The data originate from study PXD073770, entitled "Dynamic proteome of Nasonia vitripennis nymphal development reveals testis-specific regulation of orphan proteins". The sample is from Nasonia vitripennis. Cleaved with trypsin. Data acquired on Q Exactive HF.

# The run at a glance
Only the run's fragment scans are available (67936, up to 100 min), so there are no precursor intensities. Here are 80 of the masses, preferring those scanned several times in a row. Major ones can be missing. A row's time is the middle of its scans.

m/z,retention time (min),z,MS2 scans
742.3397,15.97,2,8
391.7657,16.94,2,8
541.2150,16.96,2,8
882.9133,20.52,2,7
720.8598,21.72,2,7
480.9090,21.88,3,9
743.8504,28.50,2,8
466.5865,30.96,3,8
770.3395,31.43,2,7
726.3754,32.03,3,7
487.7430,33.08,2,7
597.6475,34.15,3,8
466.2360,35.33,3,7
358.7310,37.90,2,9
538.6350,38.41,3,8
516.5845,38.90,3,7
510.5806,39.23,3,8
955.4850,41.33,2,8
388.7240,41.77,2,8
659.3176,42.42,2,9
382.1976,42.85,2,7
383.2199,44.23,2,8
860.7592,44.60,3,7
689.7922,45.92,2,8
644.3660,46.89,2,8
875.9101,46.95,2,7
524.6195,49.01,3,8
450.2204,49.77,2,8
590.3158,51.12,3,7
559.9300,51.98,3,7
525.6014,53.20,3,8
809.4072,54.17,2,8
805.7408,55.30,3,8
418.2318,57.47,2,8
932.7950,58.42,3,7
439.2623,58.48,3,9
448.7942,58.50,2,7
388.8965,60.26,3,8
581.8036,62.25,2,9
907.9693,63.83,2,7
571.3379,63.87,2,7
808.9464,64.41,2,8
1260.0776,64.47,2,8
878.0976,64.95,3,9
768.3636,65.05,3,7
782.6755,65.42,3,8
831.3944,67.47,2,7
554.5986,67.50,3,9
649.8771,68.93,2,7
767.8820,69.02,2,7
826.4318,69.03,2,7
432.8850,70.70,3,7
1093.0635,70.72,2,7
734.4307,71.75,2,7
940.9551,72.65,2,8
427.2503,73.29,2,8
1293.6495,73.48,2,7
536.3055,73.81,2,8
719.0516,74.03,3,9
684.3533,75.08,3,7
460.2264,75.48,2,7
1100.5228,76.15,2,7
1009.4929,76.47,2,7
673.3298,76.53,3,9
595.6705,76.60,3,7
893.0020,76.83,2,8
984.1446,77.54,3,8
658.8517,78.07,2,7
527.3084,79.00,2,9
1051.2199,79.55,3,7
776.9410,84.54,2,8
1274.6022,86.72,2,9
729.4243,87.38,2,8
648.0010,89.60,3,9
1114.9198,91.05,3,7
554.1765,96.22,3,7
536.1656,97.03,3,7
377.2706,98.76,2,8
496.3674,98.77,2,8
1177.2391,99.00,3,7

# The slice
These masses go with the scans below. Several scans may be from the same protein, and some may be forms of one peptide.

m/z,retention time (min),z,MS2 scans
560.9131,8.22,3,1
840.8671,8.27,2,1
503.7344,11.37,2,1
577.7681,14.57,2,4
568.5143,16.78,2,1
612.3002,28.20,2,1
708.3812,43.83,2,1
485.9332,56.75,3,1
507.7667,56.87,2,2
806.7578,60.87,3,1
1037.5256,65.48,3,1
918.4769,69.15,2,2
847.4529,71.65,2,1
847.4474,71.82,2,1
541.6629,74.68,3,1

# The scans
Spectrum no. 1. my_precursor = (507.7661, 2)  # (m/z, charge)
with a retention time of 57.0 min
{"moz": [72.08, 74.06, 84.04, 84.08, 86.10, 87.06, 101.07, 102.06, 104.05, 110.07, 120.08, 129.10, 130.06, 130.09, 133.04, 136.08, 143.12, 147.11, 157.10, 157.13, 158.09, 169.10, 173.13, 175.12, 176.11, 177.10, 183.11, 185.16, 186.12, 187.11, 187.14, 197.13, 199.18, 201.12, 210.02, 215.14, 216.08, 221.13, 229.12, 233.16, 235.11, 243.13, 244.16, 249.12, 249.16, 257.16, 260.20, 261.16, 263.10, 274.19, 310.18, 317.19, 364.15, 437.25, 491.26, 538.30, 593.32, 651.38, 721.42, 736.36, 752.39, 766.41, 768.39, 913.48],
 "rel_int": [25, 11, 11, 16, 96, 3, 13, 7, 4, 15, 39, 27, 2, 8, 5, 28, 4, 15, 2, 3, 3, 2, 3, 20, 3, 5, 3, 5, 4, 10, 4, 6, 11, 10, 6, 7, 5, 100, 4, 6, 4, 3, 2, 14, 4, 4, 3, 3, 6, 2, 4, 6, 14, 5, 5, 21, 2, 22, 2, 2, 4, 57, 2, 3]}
Peptide call: TFDITYVR (confidence 99%)
From: Laminin subunit gamma-1 (A0A7M7G9M7)
Assigned peaks: 72.08 [imm. V] | 74.06 [a1] | 86.10 [imm. L/I] | 120.08 [imm. F] | 136.08 [imm. Y] | 158.09 [y1-NH3] | 175.12 [y1] | 187.14 [internal IT-CO] | 197.13 [internal IT-H2O] | 201.12 [internal DI-CO] | 215.14 [internal IT] | 221.13 [a2] | 229.12 [internal DI] | 235.11 [internal FD-CO] | 249.12 [b2] | 257.16 [y2-NH3] | 263.10 [internal FD] | 274.19 [y2] | 317.19 [y5-H2O^2+] | 364.15 [b3] | 437.25 [y3] | 538.30 [y4] | 651.38 [y5] | 766.41 [y6] | 913.48 [y7]

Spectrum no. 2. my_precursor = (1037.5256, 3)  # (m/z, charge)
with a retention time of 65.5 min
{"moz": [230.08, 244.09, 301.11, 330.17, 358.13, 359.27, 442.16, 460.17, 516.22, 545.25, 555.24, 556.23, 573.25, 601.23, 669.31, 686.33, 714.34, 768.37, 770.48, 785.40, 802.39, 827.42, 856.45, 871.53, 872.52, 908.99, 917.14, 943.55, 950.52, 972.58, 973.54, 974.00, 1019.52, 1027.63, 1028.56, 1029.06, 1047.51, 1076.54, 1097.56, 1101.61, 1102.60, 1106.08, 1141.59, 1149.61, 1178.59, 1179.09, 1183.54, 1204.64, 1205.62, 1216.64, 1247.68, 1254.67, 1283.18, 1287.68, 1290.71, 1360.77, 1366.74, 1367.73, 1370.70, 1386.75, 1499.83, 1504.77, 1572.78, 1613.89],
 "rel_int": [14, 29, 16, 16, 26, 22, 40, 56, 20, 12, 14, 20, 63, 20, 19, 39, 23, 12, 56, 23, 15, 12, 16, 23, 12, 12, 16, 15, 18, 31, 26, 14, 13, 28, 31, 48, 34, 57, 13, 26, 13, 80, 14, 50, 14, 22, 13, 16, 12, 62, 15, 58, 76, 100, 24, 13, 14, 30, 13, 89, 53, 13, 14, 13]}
Peptide call: NDAGWGPISPNTPVVVHYKPGPASISYER selected as M+2 (confidence 90%)
From: Ig-like domain-containing protein (A0A7M7QIL9)
Assigned peaks: 230.08 [b2] | 244.09 [internal DAG] | 301.11 [b3] | 358.13 [b4] | 601.23 [b6] | 1076.54 [y10] | 1097.56 [y20-NH3^2+] | 1106.08 [y20^2+] | 1149.61 [y21^2+] | 1204.64 [y11] | 1254.67 [y23^2+] | 1283.18 [y24^2+] | 1367.73 [y25-NH3^2+] | 1504.77 [y13]

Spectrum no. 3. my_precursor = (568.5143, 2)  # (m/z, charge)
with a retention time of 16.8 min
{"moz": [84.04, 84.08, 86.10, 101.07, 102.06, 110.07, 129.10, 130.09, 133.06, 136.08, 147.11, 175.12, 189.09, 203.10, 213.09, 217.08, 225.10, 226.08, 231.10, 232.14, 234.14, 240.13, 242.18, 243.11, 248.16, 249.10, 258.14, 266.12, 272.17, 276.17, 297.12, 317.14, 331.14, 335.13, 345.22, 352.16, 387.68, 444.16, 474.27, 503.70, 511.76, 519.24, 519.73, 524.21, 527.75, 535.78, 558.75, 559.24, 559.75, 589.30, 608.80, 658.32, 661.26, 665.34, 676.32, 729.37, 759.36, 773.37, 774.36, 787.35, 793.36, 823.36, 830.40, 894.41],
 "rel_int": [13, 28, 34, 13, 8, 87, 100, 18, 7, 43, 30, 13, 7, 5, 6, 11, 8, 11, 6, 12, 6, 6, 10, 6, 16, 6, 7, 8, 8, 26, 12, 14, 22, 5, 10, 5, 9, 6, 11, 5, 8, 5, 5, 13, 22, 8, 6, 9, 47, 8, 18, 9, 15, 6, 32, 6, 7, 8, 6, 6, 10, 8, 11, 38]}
Peptide call: none found
Seems to contain ions of: QNAM(ox)SDELGR/2 at m/z 568.75, with 175.12 [y1] | 232.14 [y2] | 243.11 [b2] | 345.22 [y3] | 474.27 [y4] | 589.30 [y5] | 676.32 [y6] | 823.36 [y7]

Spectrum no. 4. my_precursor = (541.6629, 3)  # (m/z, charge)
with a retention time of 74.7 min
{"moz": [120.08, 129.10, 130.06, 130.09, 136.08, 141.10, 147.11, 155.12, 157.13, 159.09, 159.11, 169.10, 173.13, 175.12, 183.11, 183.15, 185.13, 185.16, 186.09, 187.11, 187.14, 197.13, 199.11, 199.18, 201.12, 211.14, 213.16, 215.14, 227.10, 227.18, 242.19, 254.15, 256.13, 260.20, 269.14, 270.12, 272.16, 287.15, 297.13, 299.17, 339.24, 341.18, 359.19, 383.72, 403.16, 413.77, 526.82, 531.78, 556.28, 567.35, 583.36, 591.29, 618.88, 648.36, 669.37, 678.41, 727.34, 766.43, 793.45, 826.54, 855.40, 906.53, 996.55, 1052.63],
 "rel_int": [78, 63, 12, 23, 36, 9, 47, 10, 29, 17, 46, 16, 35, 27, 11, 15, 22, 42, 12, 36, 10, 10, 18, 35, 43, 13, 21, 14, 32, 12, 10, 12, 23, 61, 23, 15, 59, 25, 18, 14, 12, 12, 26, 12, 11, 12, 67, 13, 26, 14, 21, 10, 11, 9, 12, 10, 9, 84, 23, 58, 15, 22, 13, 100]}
Peptide call: VSSLALPEPLKIDIK (confidence 99%)
From: Ig-like domain-containing protein (A0A7M7QIL9)
Assigned peaks: 129.10 [y1-H2O] | 130.09 [y1-NH3] | 147.11 [y1] | 159.11 [a2] | 169.10 [b2-H2O] | 187.11 [b2] | 242.19 [y2-H2O] | 254.15 [internal SLA-H2O] | 256.13 [b3-H2O] | 260.20 [y2] | 272.16 [internal SLA] | 339.24 [internal PLK] | 359.19 [internal SSLA] | 413.77 [y7^2+] | 526.82 [y9^2+] | 567.35 [internal PLKID] | 583.36 [y10^2+] | 618.88 [y11^2+] | 678.41 [internal PEPLKI] | 826.54 [y7] | 1052.63 [y9]

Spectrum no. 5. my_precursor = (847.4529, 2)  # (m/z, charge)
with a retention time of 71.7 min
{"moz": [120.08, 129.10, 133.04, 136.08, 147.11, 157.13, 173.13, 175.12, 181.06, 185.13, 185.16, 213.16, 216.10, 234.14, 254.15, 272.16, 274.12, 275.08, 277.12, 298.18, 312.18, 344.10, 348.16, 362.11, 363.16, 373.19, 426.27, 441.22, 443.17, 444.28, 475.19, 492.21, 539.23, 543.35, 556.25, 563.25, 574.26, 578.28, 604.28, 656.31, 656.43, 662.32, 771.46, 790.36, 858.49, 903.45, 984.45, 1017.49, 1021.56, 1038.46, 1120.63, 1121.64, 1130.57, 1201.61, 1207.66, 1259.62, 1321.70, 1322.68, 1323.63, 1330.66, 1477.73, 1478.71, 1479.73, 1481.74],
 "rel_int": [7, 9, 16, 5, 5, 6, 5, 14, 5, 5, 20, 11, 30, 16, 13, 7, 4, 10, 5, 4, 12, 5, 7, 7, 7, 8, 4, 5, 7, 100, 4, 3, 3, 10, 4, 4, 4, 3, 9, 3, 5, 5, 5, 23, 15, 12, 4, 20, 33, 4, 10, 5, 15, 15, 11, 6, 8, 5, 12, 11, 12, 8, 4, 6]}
Peptide call: VLC(cam)NSVYSDIVPLSK (confidence 90%)
From: Laminin subunit gamma-1 (A0A7M7G9M7)
Assigned peaks: 129.10 [y1-H2O] | 133.04 [imm. C(cam)] | 136.08 [imm. Y] | 147.11 [y1] | 185.16 [a2] | 213.16 [b2] | 234.14 [y2] | 274.12 [internal LC(cam)] | 275.08 [internal C(cam)N] | 298.18 [internal PLS] | 344.10 [internal C(cam)NS-H2O] | 362.11 [internal C(cam)NS] | 373.19 [b3] | 426.27 [y4-H2O] | 444.28 [y4] | 543.35 [y5] | 556.25 [b5-H2O] | 574.26 [b5] | 656.31 [b6-NH3] | 656.43 [y6] | 771.46 [y7] | 858.49 [y8] | 1021.56 [y9] | 1038.46 [b9] | 1120.63 [y10] | 1207.66 [y11] | 1321.70 [y12] | 1481.74 [y13]
Looks chimeric with: SQFEALNIWYEHR/2 at m/z 846.91, with 175.12 [y1] | 216.10 [b2] | 312.18 [y2] | 363.16 [b3] | 441.22 [y3] | 492.21 [b4] | 563.25 [b5] | 604.28 [y4] | 790.36 [y5] | 903.45 [y6] | 1017.49 [y7] | 1130.57 [y8] | 1201.61 [y9] | 1330.66 [y10] | 1477.73 [y11]

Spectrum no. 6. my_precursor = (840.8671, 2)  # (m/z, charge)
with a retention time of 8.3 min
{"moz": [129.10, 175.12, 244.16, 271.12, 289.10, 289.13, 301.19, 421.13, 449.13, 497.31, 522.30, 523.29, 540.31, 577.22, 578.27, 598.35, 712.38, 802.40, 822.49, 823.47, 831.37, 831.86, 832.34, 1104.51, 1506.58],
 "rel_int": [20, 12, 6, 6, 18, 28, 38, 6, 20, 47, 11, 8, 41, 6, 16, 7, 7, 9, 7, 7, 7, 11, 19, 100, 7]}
Peptide call: C(cam)QC(cam)KPGVTGDKC(cam)DR (confidence 90%)
From: Laminin subunit gamma-1 (A0A7M7G9M7)
Assigned peaks: 175.12 [y1] | 289.10 [b2] | 289.13 [internal C(cam)K] | 421.13 [a3] | 449.13 [b3] | 577.22 [b4] | 578.27 [y4] | 831.86 [p-H2O^2+] | 832.34 [p-NH3^2+] | 1104.51 [y10]

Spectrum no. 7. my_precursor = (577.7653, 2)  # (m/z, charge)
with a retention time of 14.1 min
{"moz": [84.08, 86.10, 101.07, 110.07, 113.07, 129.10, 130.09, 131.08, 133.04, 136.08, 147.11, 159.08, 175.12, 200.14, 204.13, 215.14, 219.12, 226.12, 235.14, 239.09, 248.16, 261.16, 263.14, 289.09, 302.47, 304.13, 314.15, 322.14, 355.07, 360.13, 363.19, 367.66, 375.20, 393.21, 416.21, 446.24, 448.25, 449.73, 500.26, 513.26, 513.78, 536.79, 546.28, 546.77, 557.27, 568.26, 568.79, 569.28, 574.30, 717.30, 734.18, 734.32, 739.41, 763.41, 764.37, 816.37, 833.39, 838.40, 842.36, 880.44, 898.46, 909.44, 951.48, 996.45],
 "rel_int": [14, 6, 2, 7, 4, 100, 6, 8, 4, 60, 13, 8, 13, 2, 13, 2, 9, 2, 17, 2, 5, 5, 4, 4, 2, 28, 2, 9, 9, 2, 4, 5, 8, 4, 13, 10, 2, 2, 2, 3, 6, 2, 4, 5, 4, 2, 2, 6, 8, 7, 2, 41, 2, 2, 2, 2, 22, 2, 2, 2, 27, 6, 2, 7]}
Peptide call: GTYVC(cam)QANNK (confidence 99%)
From: Ig-like domain-containing protein (A0A7M7QIL9)
Assigned peaks: 84.08 [imm. K-NH3] | 101.07 [imm. Q] | 129.10 [y1-H2O] | 130.09 [y1-NH3] | 131.08 [a2] | 133.04 [imm. C(cam)] | 136.08 [imm. Y] | 147.11 [y1] | 159.08 [b2] | 235.14 [internal YV-CO] | 261.16 [y2] | 263.14 [internal YV] | 289.09 [internal C(cam)Q] | 304.13 [b3-H2O] | 322.14 [b3] | 360.13 [internal C(cam)QA] | 367.66 [y6^2+] | 375.20 [y3] | 446.24 [y4] | 557.27 [y5-NH3] | 574.30 [y5] | 717.30 [y6-NH3] | 734.32 [y6] | 816.37 [y7-NH3] | 833.39 [y7] | 996.45 [y8]
Looks chimeric with: GAKPNGLTPDGK/2 at m/z 577.81, with 204.13 [y2] | 416.21 [y4] | 739.41 [b8] | 898.46 [y9] | 951.48 [b10]

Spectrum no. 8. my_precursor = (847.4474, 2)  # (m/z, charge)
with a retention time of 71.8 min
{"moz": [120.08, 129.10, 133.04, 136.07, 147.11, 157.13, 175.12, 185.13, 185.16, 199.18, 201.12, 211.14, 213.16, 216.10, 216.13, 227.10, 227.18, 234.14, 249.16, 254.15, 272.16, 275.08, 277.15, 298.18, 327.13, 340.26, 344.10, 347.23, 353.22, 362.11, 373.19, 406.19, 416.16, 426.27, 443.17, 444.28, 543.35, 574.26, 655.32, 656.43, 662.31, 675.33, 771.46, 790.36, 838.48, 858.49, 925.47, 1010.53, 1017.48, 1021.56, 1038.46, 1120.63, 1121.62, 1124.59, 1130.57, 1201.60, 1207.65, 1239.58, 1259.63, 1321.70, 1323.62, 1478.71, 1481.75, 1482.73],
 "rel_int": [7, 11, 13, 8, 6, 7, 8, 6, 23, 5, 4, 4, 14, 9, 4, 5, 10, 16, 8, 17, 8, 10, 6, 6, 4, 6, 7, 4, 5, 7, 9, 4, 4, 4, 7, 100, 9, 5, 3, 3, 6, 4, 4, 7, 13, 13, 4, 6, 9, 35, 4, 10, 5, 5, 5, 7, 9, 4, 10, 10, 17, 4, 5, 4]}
Same precursor as scan 5 and at about the same time. Shared peaks include scan 5's y5, y6, y7, y8, y9, y10, y11 and y12.
Peptide call: VLC(cam)NSVYSDIVPLSK (confidence 99%)
From: Laminin subunit gamma-1 (A0A7M7G9M7)
Assigned peaks: 129.10 [y1-H2O] | 133.04 [imm. C(cam)] | 136.07 [imm. Y] | 147.11 [y1] | 185.16 [a2] | 201.12 [internal LS] | 211.14 [internal PL] | 213.16 [b2] | 216.13 [y2-H2O] | 234.14 [y2] | 275.08 [internal C(cam)N] | 298.18 [internal PLS] | 344.10 [internal C(cam)NS-H2O] | 347.23 [y3] | 362.11 [internal C(cam)NS] | 373.19 [b3] | 426.27 [y4-H2O] | 444.28 [y4] | 543.35 [y5] | 574.26 [b5] | 655.32 [b6-H2O] | 656.43 [y6] | 771.46 [y7] | 858.49 [y8] | 1021.56 [y9] | 1038.46 [b9] | 1120.63 [y10] | 1207.65 [y11] | 1321.70 [y12]
Looks chimeric with: SQFEALNIWYEHR/2 at m/z 846.91, with 175.12 [y1] | 216.10 [b2] | 790.36 [y5] | 1017.48 [y7] | 1130.57 [y8] | 1201.60 [y9]

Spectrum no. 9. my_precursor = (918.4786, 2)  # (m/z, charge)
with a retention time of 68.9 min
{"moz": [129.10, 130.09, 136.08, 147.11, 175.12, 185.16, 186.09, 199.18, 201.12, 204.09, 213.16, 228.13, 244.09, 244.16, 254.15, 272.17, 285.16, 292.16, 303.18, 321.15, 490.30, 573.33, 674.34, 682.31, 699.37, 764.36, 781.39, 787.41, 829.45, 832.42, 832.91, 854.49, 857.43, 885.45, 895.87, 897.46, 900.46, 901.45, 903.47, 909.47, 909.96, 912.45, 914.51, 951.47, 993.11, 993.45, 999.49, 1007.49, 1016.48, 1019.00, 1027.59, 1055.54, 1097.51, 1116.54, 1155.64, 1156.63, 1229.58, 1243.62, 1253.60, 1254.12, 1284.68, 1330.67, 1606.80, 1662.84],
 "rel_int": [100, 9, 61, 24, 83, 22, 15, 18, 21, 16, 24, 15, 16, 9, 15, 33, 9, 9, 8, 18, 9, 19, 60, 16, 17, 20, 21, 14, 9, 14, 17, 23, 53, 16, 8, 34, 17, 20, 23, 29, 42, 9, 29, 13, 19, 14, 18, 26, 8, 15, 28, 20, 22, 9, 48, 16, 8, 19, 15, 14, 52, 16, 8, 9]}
Peptide call: VLFESPRPESWGIYR (confidence 80%)
From: Laminin subunit gamma-1 (A0A7M7G9M7), if the peptide is right
Assigned peaks: 136.08 [imm. Y] | 175.12 [y1] | 185.16 [a2] | 213.16 [b2] | 321.15 [y2-NH3] | 674.34 [y11^2+] | 781.39 [y6] | 829.45 [b7] | 909.47 [p-H2O^2+] | 909.96 [p-NH3^2+] | 1007.49 [y8] | 1243.62 [y10-NH3]

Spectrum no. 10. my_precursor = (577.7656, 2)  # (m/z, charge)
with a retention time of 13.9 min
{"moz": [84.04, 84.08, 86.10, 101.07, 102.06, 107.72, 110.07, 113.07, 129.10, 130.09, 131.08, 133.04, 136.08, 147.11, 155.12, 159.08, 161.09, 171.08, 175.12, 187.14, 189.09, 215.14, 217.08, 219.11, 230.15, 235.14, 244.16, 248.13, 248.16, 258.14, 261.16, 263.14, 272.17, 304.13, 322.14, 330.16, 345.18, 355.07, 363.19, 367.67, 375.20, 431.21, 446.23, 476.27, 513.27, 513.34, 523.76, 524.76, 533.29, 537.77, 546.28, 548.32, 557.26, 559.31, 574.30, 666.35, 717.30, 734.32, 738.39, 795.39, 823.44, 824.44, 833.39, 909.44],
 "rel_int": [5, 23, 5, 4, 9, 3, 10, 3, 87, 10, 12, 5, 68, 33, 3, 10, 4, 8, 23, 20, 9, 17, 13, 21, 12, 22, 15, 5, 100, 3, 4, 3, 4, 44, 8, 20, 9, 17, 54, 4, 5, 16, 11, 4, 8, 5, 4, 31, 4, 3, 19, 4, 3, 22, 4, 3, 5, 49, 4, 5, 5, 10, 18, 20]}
The same precursor as scan 7 and at about the same time. The peaks in common include scan 7's y1, y2, y3, y4, y5, y6, y6^2+ and y7.
Peptide call: GTYVC(cam)QANNK (confidence 99%)
From: Ig-like domain-containing protein (A0A7M7QIL9)
Assigned peaks: 84.04 [imm. Q-NH3] | 84.08 [imm. K-NH3] | 101.07 [imm. Q] | 129.10 [y1-H2O] | 130.09 [y1-NH3] | 131.08 [a2] | 133.04 [imm. C(cam)] | 136.08 [imm. Y] | 147.11 [y1] | 159.08 [b2] | 261.16 [y2] | 304.13 [b3-H2O] | 322.14 [b3] | 367.67 [y6^2+] | 375.20 [y3] | 446.23 [y4] | 557.26 [y5-NH3] | 574.30 [y5] | 717.30 [y6-NH3] | 734.32 [y6] | 833.39 [y7]

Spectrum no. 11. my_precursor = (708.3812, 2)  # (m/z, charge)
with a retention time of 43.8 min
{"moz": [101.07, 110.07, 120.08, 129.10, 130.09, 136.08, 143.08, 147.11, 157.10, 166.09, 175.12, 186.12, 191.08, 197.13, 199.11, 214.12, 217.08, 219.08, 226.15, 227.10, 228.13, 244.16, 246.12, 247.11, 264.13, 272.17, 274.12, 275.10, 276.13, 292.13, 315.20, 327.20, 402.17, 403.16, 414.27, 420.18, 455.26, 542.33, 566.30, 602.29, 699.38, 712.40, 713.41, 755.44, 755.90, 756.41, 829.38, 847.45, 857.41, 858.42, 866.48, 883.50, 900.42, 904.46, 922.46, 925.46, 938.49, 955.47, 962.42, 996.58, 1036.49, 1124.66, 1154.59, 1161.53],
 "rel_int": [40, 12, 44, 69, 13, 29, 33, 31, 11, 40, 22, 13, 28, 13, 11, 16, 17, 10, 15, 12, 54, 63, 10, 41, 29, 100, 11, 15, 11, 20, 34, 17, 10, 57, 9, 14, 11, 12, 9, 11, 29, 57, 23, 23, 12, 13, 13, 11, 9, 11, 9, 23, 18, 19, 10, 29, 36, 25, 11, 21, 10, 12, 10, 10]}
Peptide call: QYQLQNVQVAPK (confidence 90%)
From: Ig-like domain-containing protein (A0A7M7QIL9)
Assigned peaks: 101.07 [a1] | 129.10 [y1-H2O] | 130.09 [y1-NH3] | 136.08 [imm. Y] | 147.11 [y1] | 226.15 [y2-H2O] | 244.16 [y2] | 264.13 [a2] | 274.12 [b2-H2O] | 275.10 [b2-NH3] | 292.13 [b2] | 315.20 [y3] | 327.20 [internal VQV] | 402.17 [b3-H2O] | 403.16 [b3-NH3] | 414.27 [y4] | 420.18 [b3] | 455.26 [internal LQNV] | 699.38 [p-H2O^2+] | 755.44 [y7] | 857.41 [b7-NH3] | 883.50 [y8] | 996.58 [y9] | 1154.59 [b10-H2O]

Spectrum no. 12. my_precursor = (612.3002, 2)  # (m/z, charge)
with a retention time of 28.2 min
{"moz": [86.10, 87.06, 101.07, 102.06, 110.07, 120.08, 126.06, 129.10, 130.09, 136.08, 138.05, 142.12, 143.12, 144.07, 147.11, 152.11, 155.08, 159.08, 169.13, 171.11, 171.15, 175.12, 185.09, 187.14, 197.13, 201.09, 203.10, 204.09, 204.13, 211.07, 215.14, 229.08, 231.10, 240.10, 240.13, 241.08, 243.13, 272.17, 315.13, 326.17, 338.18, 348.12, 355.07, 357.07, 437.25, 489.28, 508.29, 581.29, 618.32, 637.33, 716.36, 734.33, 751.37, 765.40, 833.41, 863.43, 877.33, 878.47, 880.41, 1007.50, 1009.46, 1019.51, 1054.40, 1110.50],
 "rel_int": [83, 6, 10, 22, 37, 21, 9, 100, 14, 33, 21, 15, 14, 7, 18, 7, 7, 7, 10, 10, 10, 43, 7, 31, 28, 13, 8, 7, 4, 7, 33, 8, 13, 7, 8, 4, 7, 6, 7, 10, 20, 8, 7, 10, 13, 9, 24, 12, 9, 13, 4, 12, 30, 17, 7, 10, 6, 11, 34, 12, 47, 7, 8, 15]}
Peptide call: LTEENEAVYR (confidence 99%)
From: Ig-like domain-containing protein (A0A7M7QIL9)
Assigned peaks: 86.10 [imm. L/I] | 87.06 [imm. N] | 102.06 [imm. E] | 136.08 [imm. Y] | 143.12 [internal AV-CO] | 171.11 [internal AV] | 175.12 [y1] | 187.14 [a2] | 197.13 [b2-H2O] | 201.09 [internal EA] | 203.10 [internal TE-CO] | 215.14 [b2] | 231.10 [internal TE] | 315.13 [internal NEA] | 326.17 [b3-H2O] | 338.18 [y2] | 437.25 [y3] | 508.29 [y4] | 637.33 [y5] | 751.37 [y6] | 880.41 [y7] | 1009.46 [y8] | 1110.50 [y9]

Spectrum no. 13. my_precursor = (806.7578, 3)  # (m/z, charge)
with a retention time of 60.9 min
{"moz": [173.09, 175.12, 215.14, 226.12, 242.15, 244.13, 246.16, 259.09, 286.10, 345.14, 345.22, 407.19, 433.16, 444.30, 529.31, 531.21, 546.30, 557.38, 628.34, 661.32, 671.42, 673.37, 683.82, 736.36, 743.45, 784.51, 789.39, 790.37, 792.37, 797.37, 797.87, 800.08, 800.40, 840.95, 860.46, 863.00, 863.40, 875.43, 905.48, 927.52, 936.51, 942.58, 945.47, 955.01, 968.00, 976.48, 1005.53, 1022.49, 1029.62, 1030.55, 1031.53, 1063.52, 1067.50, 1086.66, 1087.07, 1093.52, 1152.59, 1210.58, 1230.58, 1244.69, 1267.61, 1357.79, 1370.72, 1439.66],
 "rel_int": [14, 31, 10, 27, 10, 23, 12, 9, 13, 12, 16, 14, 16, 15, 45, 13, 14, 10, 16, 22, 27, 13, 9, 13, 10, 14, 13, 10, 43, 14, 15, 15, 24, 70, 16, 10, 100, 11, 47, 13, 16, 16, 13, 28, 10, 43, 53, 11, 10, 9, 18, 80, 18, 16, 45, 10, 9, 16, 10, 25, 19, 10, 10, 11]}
Peptide call: SSEELEEQKIGTGSGTLNLVVAR selected as M+1 (confidence 99%)
From: Ig-like domain-containing protein (A0A7M7QIL9)
Assigned peaks: 175.12 [y1] | 246.16 [y2] | 286.10 [b3-H2O] | 345.22 [y3] | 433.16 [b4] | 444.30 [y4] | 557.38 [y5] | 671.42 [y6] | 743.45 [y15^2+] | 784.51 [y7] | 800.40 [p-H2O^3+] | 927.52 [y18-H2O^2+] | 936.51 [y18^2+] | 942.58 [y9] | 1029.62 [y10] | 1230.58 [b11] | 1244.69 [y13] | 1357.79 [y14]

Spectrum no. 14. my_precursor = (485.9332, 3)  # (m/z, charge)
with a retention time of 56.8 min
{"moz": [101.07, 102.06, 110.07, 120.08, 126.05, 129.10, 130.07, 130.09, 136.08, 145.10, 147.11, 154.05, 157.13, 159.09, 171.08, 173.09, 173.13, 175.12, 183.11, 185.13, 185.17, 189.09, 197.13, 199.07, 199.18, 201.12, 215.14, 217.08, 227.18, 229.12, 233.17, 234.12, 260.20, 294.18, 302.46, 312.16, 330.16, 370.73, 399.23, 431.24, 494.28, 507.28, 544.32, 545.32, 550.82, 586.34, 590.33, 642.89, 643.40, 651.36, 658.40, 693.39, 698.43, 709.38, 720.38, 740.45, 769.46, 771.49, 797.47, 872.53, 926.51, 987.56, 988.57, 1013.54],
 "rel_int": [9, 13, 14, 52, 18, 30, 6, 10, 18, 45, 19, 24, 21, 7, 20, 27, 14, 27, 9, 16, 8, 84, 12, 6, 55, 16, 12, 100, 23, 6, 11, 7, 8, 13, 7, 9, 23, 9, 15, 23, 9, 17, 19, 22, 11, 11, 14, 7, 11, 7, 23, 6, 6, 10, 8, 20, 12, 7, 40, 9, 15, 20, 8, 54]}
Peptide call: SEIISEGPVLHFK (confidence 99%)
From: Ig-like domain-containing protein (A0A7M7QIL9)
Assigned peaks: 102.06 [imm. E] | 110.07 [imm. H] | 120.08 [imm. F] | 129.10 [y1-H2O] | 130.09 [y1-NH3] | 147.11 [y1] | 173.13 [internal IS-CO] | 183.11 [internal IS-H2O] | 189.09 [a2] | 197.13 [internal PV] | 199.07 [b2-H2O] | 199.18 [internal II-CO] | 201.12 [internal IS] | 217.08 [b2] | 227.18 [internal II] | 294.18 [y2] | 312.16 [b3-H2O] | 330.16 [b3] | 370.73 [y6^2+] | 399.23 [y7^2+] | 431.24 [y3] | 507.28 [y9^2+] | 544.32 [y4] | 643.40 [y5] | 740.45 [y6] | 797.47 [y7] | 926.51 [y8] | 1013.54 [y9]

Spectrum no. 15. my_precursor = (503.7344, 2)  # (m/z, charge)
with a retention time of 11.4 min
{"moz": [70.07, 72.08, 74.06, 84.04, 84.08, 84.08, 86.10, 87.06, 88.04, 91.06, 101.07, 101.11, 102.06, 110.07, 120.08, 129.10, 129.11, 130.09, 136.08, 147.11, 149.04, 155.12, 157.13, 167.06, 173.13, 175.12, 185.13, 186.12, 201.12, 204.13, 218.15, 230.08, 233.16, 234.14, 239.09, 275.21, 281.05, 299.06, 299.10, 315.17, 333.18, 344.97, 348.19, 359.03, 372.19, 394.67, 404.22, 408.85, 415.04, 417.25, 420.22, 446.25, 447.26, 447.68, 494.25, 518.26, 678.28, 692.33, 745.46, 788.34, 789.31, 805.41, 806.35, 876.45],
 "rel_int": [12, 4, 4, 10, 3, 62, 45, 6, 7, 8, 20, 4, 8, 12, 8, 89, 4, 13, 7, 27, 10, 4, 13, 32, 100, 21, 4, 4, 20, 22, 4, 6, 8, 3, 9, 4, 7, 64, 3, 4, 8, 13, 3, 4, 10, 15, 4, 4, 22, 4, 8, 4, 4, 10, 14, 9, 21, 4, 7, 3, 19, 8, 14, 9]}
Peptide call: SLQC(cam)NAEGK (confidence 99%)
From: Laminin subunit gamma-1 (A0A7M7G9M7)
Assigned peaks: 84.04 [imm. E-H2O] | 84.08 [imm. K-NH3] | 86.10 [imm. L/I] | 87.06 [imm. N] | 101.07 [imm. Q] | 101.11 [imm. K] | 102.06 [imm. E] | 129.10 [y1-H2O] | 130.09 [y1-NH3] | 147.11 [y1] | 173.13 [a2] | 186.12 [y2-H2O] | 201.12 [b2] | 204.13 [y2] | 315.17 [y3-H2O] | 333.18 [y3] | 394.67 [y7-H2O^2+] | 404.22 [y4] | 518.26 [y5] | 678.28 [y6] | 788.34 [y7-H2O] | 806.35 [y7]

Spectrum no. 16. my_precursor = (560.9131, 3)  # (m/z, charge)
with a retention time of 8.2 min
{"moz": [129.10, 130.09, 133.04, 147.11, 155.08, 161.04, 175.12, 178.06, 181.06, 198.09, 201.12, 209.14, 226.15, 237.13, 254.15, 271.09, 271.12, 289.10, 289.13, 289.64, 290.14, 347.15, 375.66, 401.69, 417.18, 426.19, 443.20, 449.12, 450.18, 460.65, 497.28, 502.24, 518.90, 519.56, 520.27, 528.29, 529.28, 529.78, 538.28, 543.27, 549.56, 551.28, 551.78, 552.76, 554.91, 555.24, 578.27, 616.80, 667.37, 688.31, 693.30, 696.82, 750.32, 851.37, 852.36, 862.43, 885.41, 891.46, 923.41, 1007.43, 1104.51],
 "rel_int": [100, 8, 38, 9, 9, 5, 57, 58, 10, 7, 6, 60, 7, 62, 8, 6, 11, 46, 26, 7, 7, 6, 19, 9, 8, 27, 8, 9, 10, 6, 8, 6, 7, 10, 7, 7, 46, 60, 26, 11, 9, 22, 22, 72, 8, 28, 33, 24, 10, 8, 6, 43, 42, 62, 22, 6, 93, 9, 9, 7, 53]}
Same neutral mass as scan 6, in a different charge state and at about the same time. Shared peaks include that scan's b2, b3, y1, y4 and y10.
Peptide call: C(cam)QC(cam)KPGVTGDKC(cam)DR (confidence 99%)
From: Laminin subunit gamma-1 (A0A7M7G9M7)
Assigned peaks: 133.04 [a1] | 155.08 [internal PG] | 175.12 [y1] | 201.12 [internal VT] | 226.15 [internal KP] | 254.15 [internal PGV] | 271.09 [b2-H2O] | 289.10 [b2] | 289.13 [internal C(cam)K] | 289.64 [y4^2+] | 290.14 [y2] | 347.15 [y5^2+] | 375.66 [y6^2+] | 417.18 [y7-H2O^2+] | 426.19 [y7^2+] | 443.20 [internal C(cam)KPG] | 449.12 [b3] | 450.18 [y3] | 552.76 [y10^2+] | 554.91 [p-H2O^3+] | 555.24 [p-NH3^3+] | 578.27 [y4] | 616.80 [y11^2+] | 688.31 [y12-NH3^2+] | 693.30 [y5] | 696.82 [y12^2+] | 750.32 [y6] | 851.37 [y7] | 1104.51 [y10]

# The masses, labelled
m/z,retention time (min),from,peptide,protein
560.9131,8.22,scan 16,C(cam)QC(cam)KPGVTGDKC(cam)DR,Laminin subunit gamma-1 (A0A7M7G9M7)
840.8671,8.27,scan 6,C(cam)QC(cam)KPGVTGDKC(cam)DR,Laminin subunit gamma-1 (A0A7M7G9M7)
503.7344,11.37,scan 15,SLQC(cam)NAEGK,Laminin subunit gamma-1 (A0A7M7G9M7)
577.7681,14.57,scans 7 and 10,GTYVC(cam)QANNK,Ig-like domain-containing protein (A0A7M7QIL9)
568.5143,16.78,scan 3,unlabelled,-
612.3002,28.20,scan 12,LTEENEAVYR,Ig-like domain-containing protein (A0A7M7QIL9)
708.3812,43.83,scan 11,QYQLQNVQVAPK,Ig-like domain-containing protein (A0A7M7QIL9)
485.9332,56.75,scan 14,SEIISEGPVLHFK,Ig-like domain-containing protein (A0A7M7QIL9)
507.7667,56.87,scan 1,TFDITYVR,Laminin subunit gamma-1 (A0A7M7G9M7)
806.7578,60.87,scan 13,SSEELEEQKIGTGSGTLNLVVAR selected as M+1,Ig-like domain-containing protein (A0A7M7QIL9)
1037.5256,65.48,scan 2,NDAGWGPISPNTPVVVHYKPGPASISYER selected as M+2,Ig-like domain-containing protein (A0A7M7QIL9)
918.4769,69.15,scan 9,VLFESPRPESWGIYR (uncertain),"Laminin subunit gamma-1 (A0A7M7G9M7), if the peptide is right"
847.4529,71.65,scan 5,VLC(cam)NSVYSDIVPLSK,Laminin subunit gamma-1 (A0A7M7G9M7)
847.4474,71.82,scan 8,VLC(cam)NSVYSDIVPLSK,Laminin subunit gamma-1 (A0A7M7G9M7)
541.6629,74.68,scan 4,VSSLALPEPLKIDIK,Ig-like domain-containing protein (A0A7M7QIL9)

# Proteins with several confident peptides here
- Scans 1, 5, 6, 8, 15 and 16: 4 peptides of Laminin subunit gamma-1 (A0A7M7G9M7). These scans cover residues 136-143, 196-210 and 404-426 of its 1618 residues. Scan 9 may belong here too.
- Scans 2, 4, 7, 10, 11, 12, 13 and 14: 7 peptides of Ig-like domain-containing protein (A0A7M7QIL9). These scans cover residues 223-245, 256-270, 577-605, 640-649, 734-745, 846-858 and 867-876 of its 1814 residues.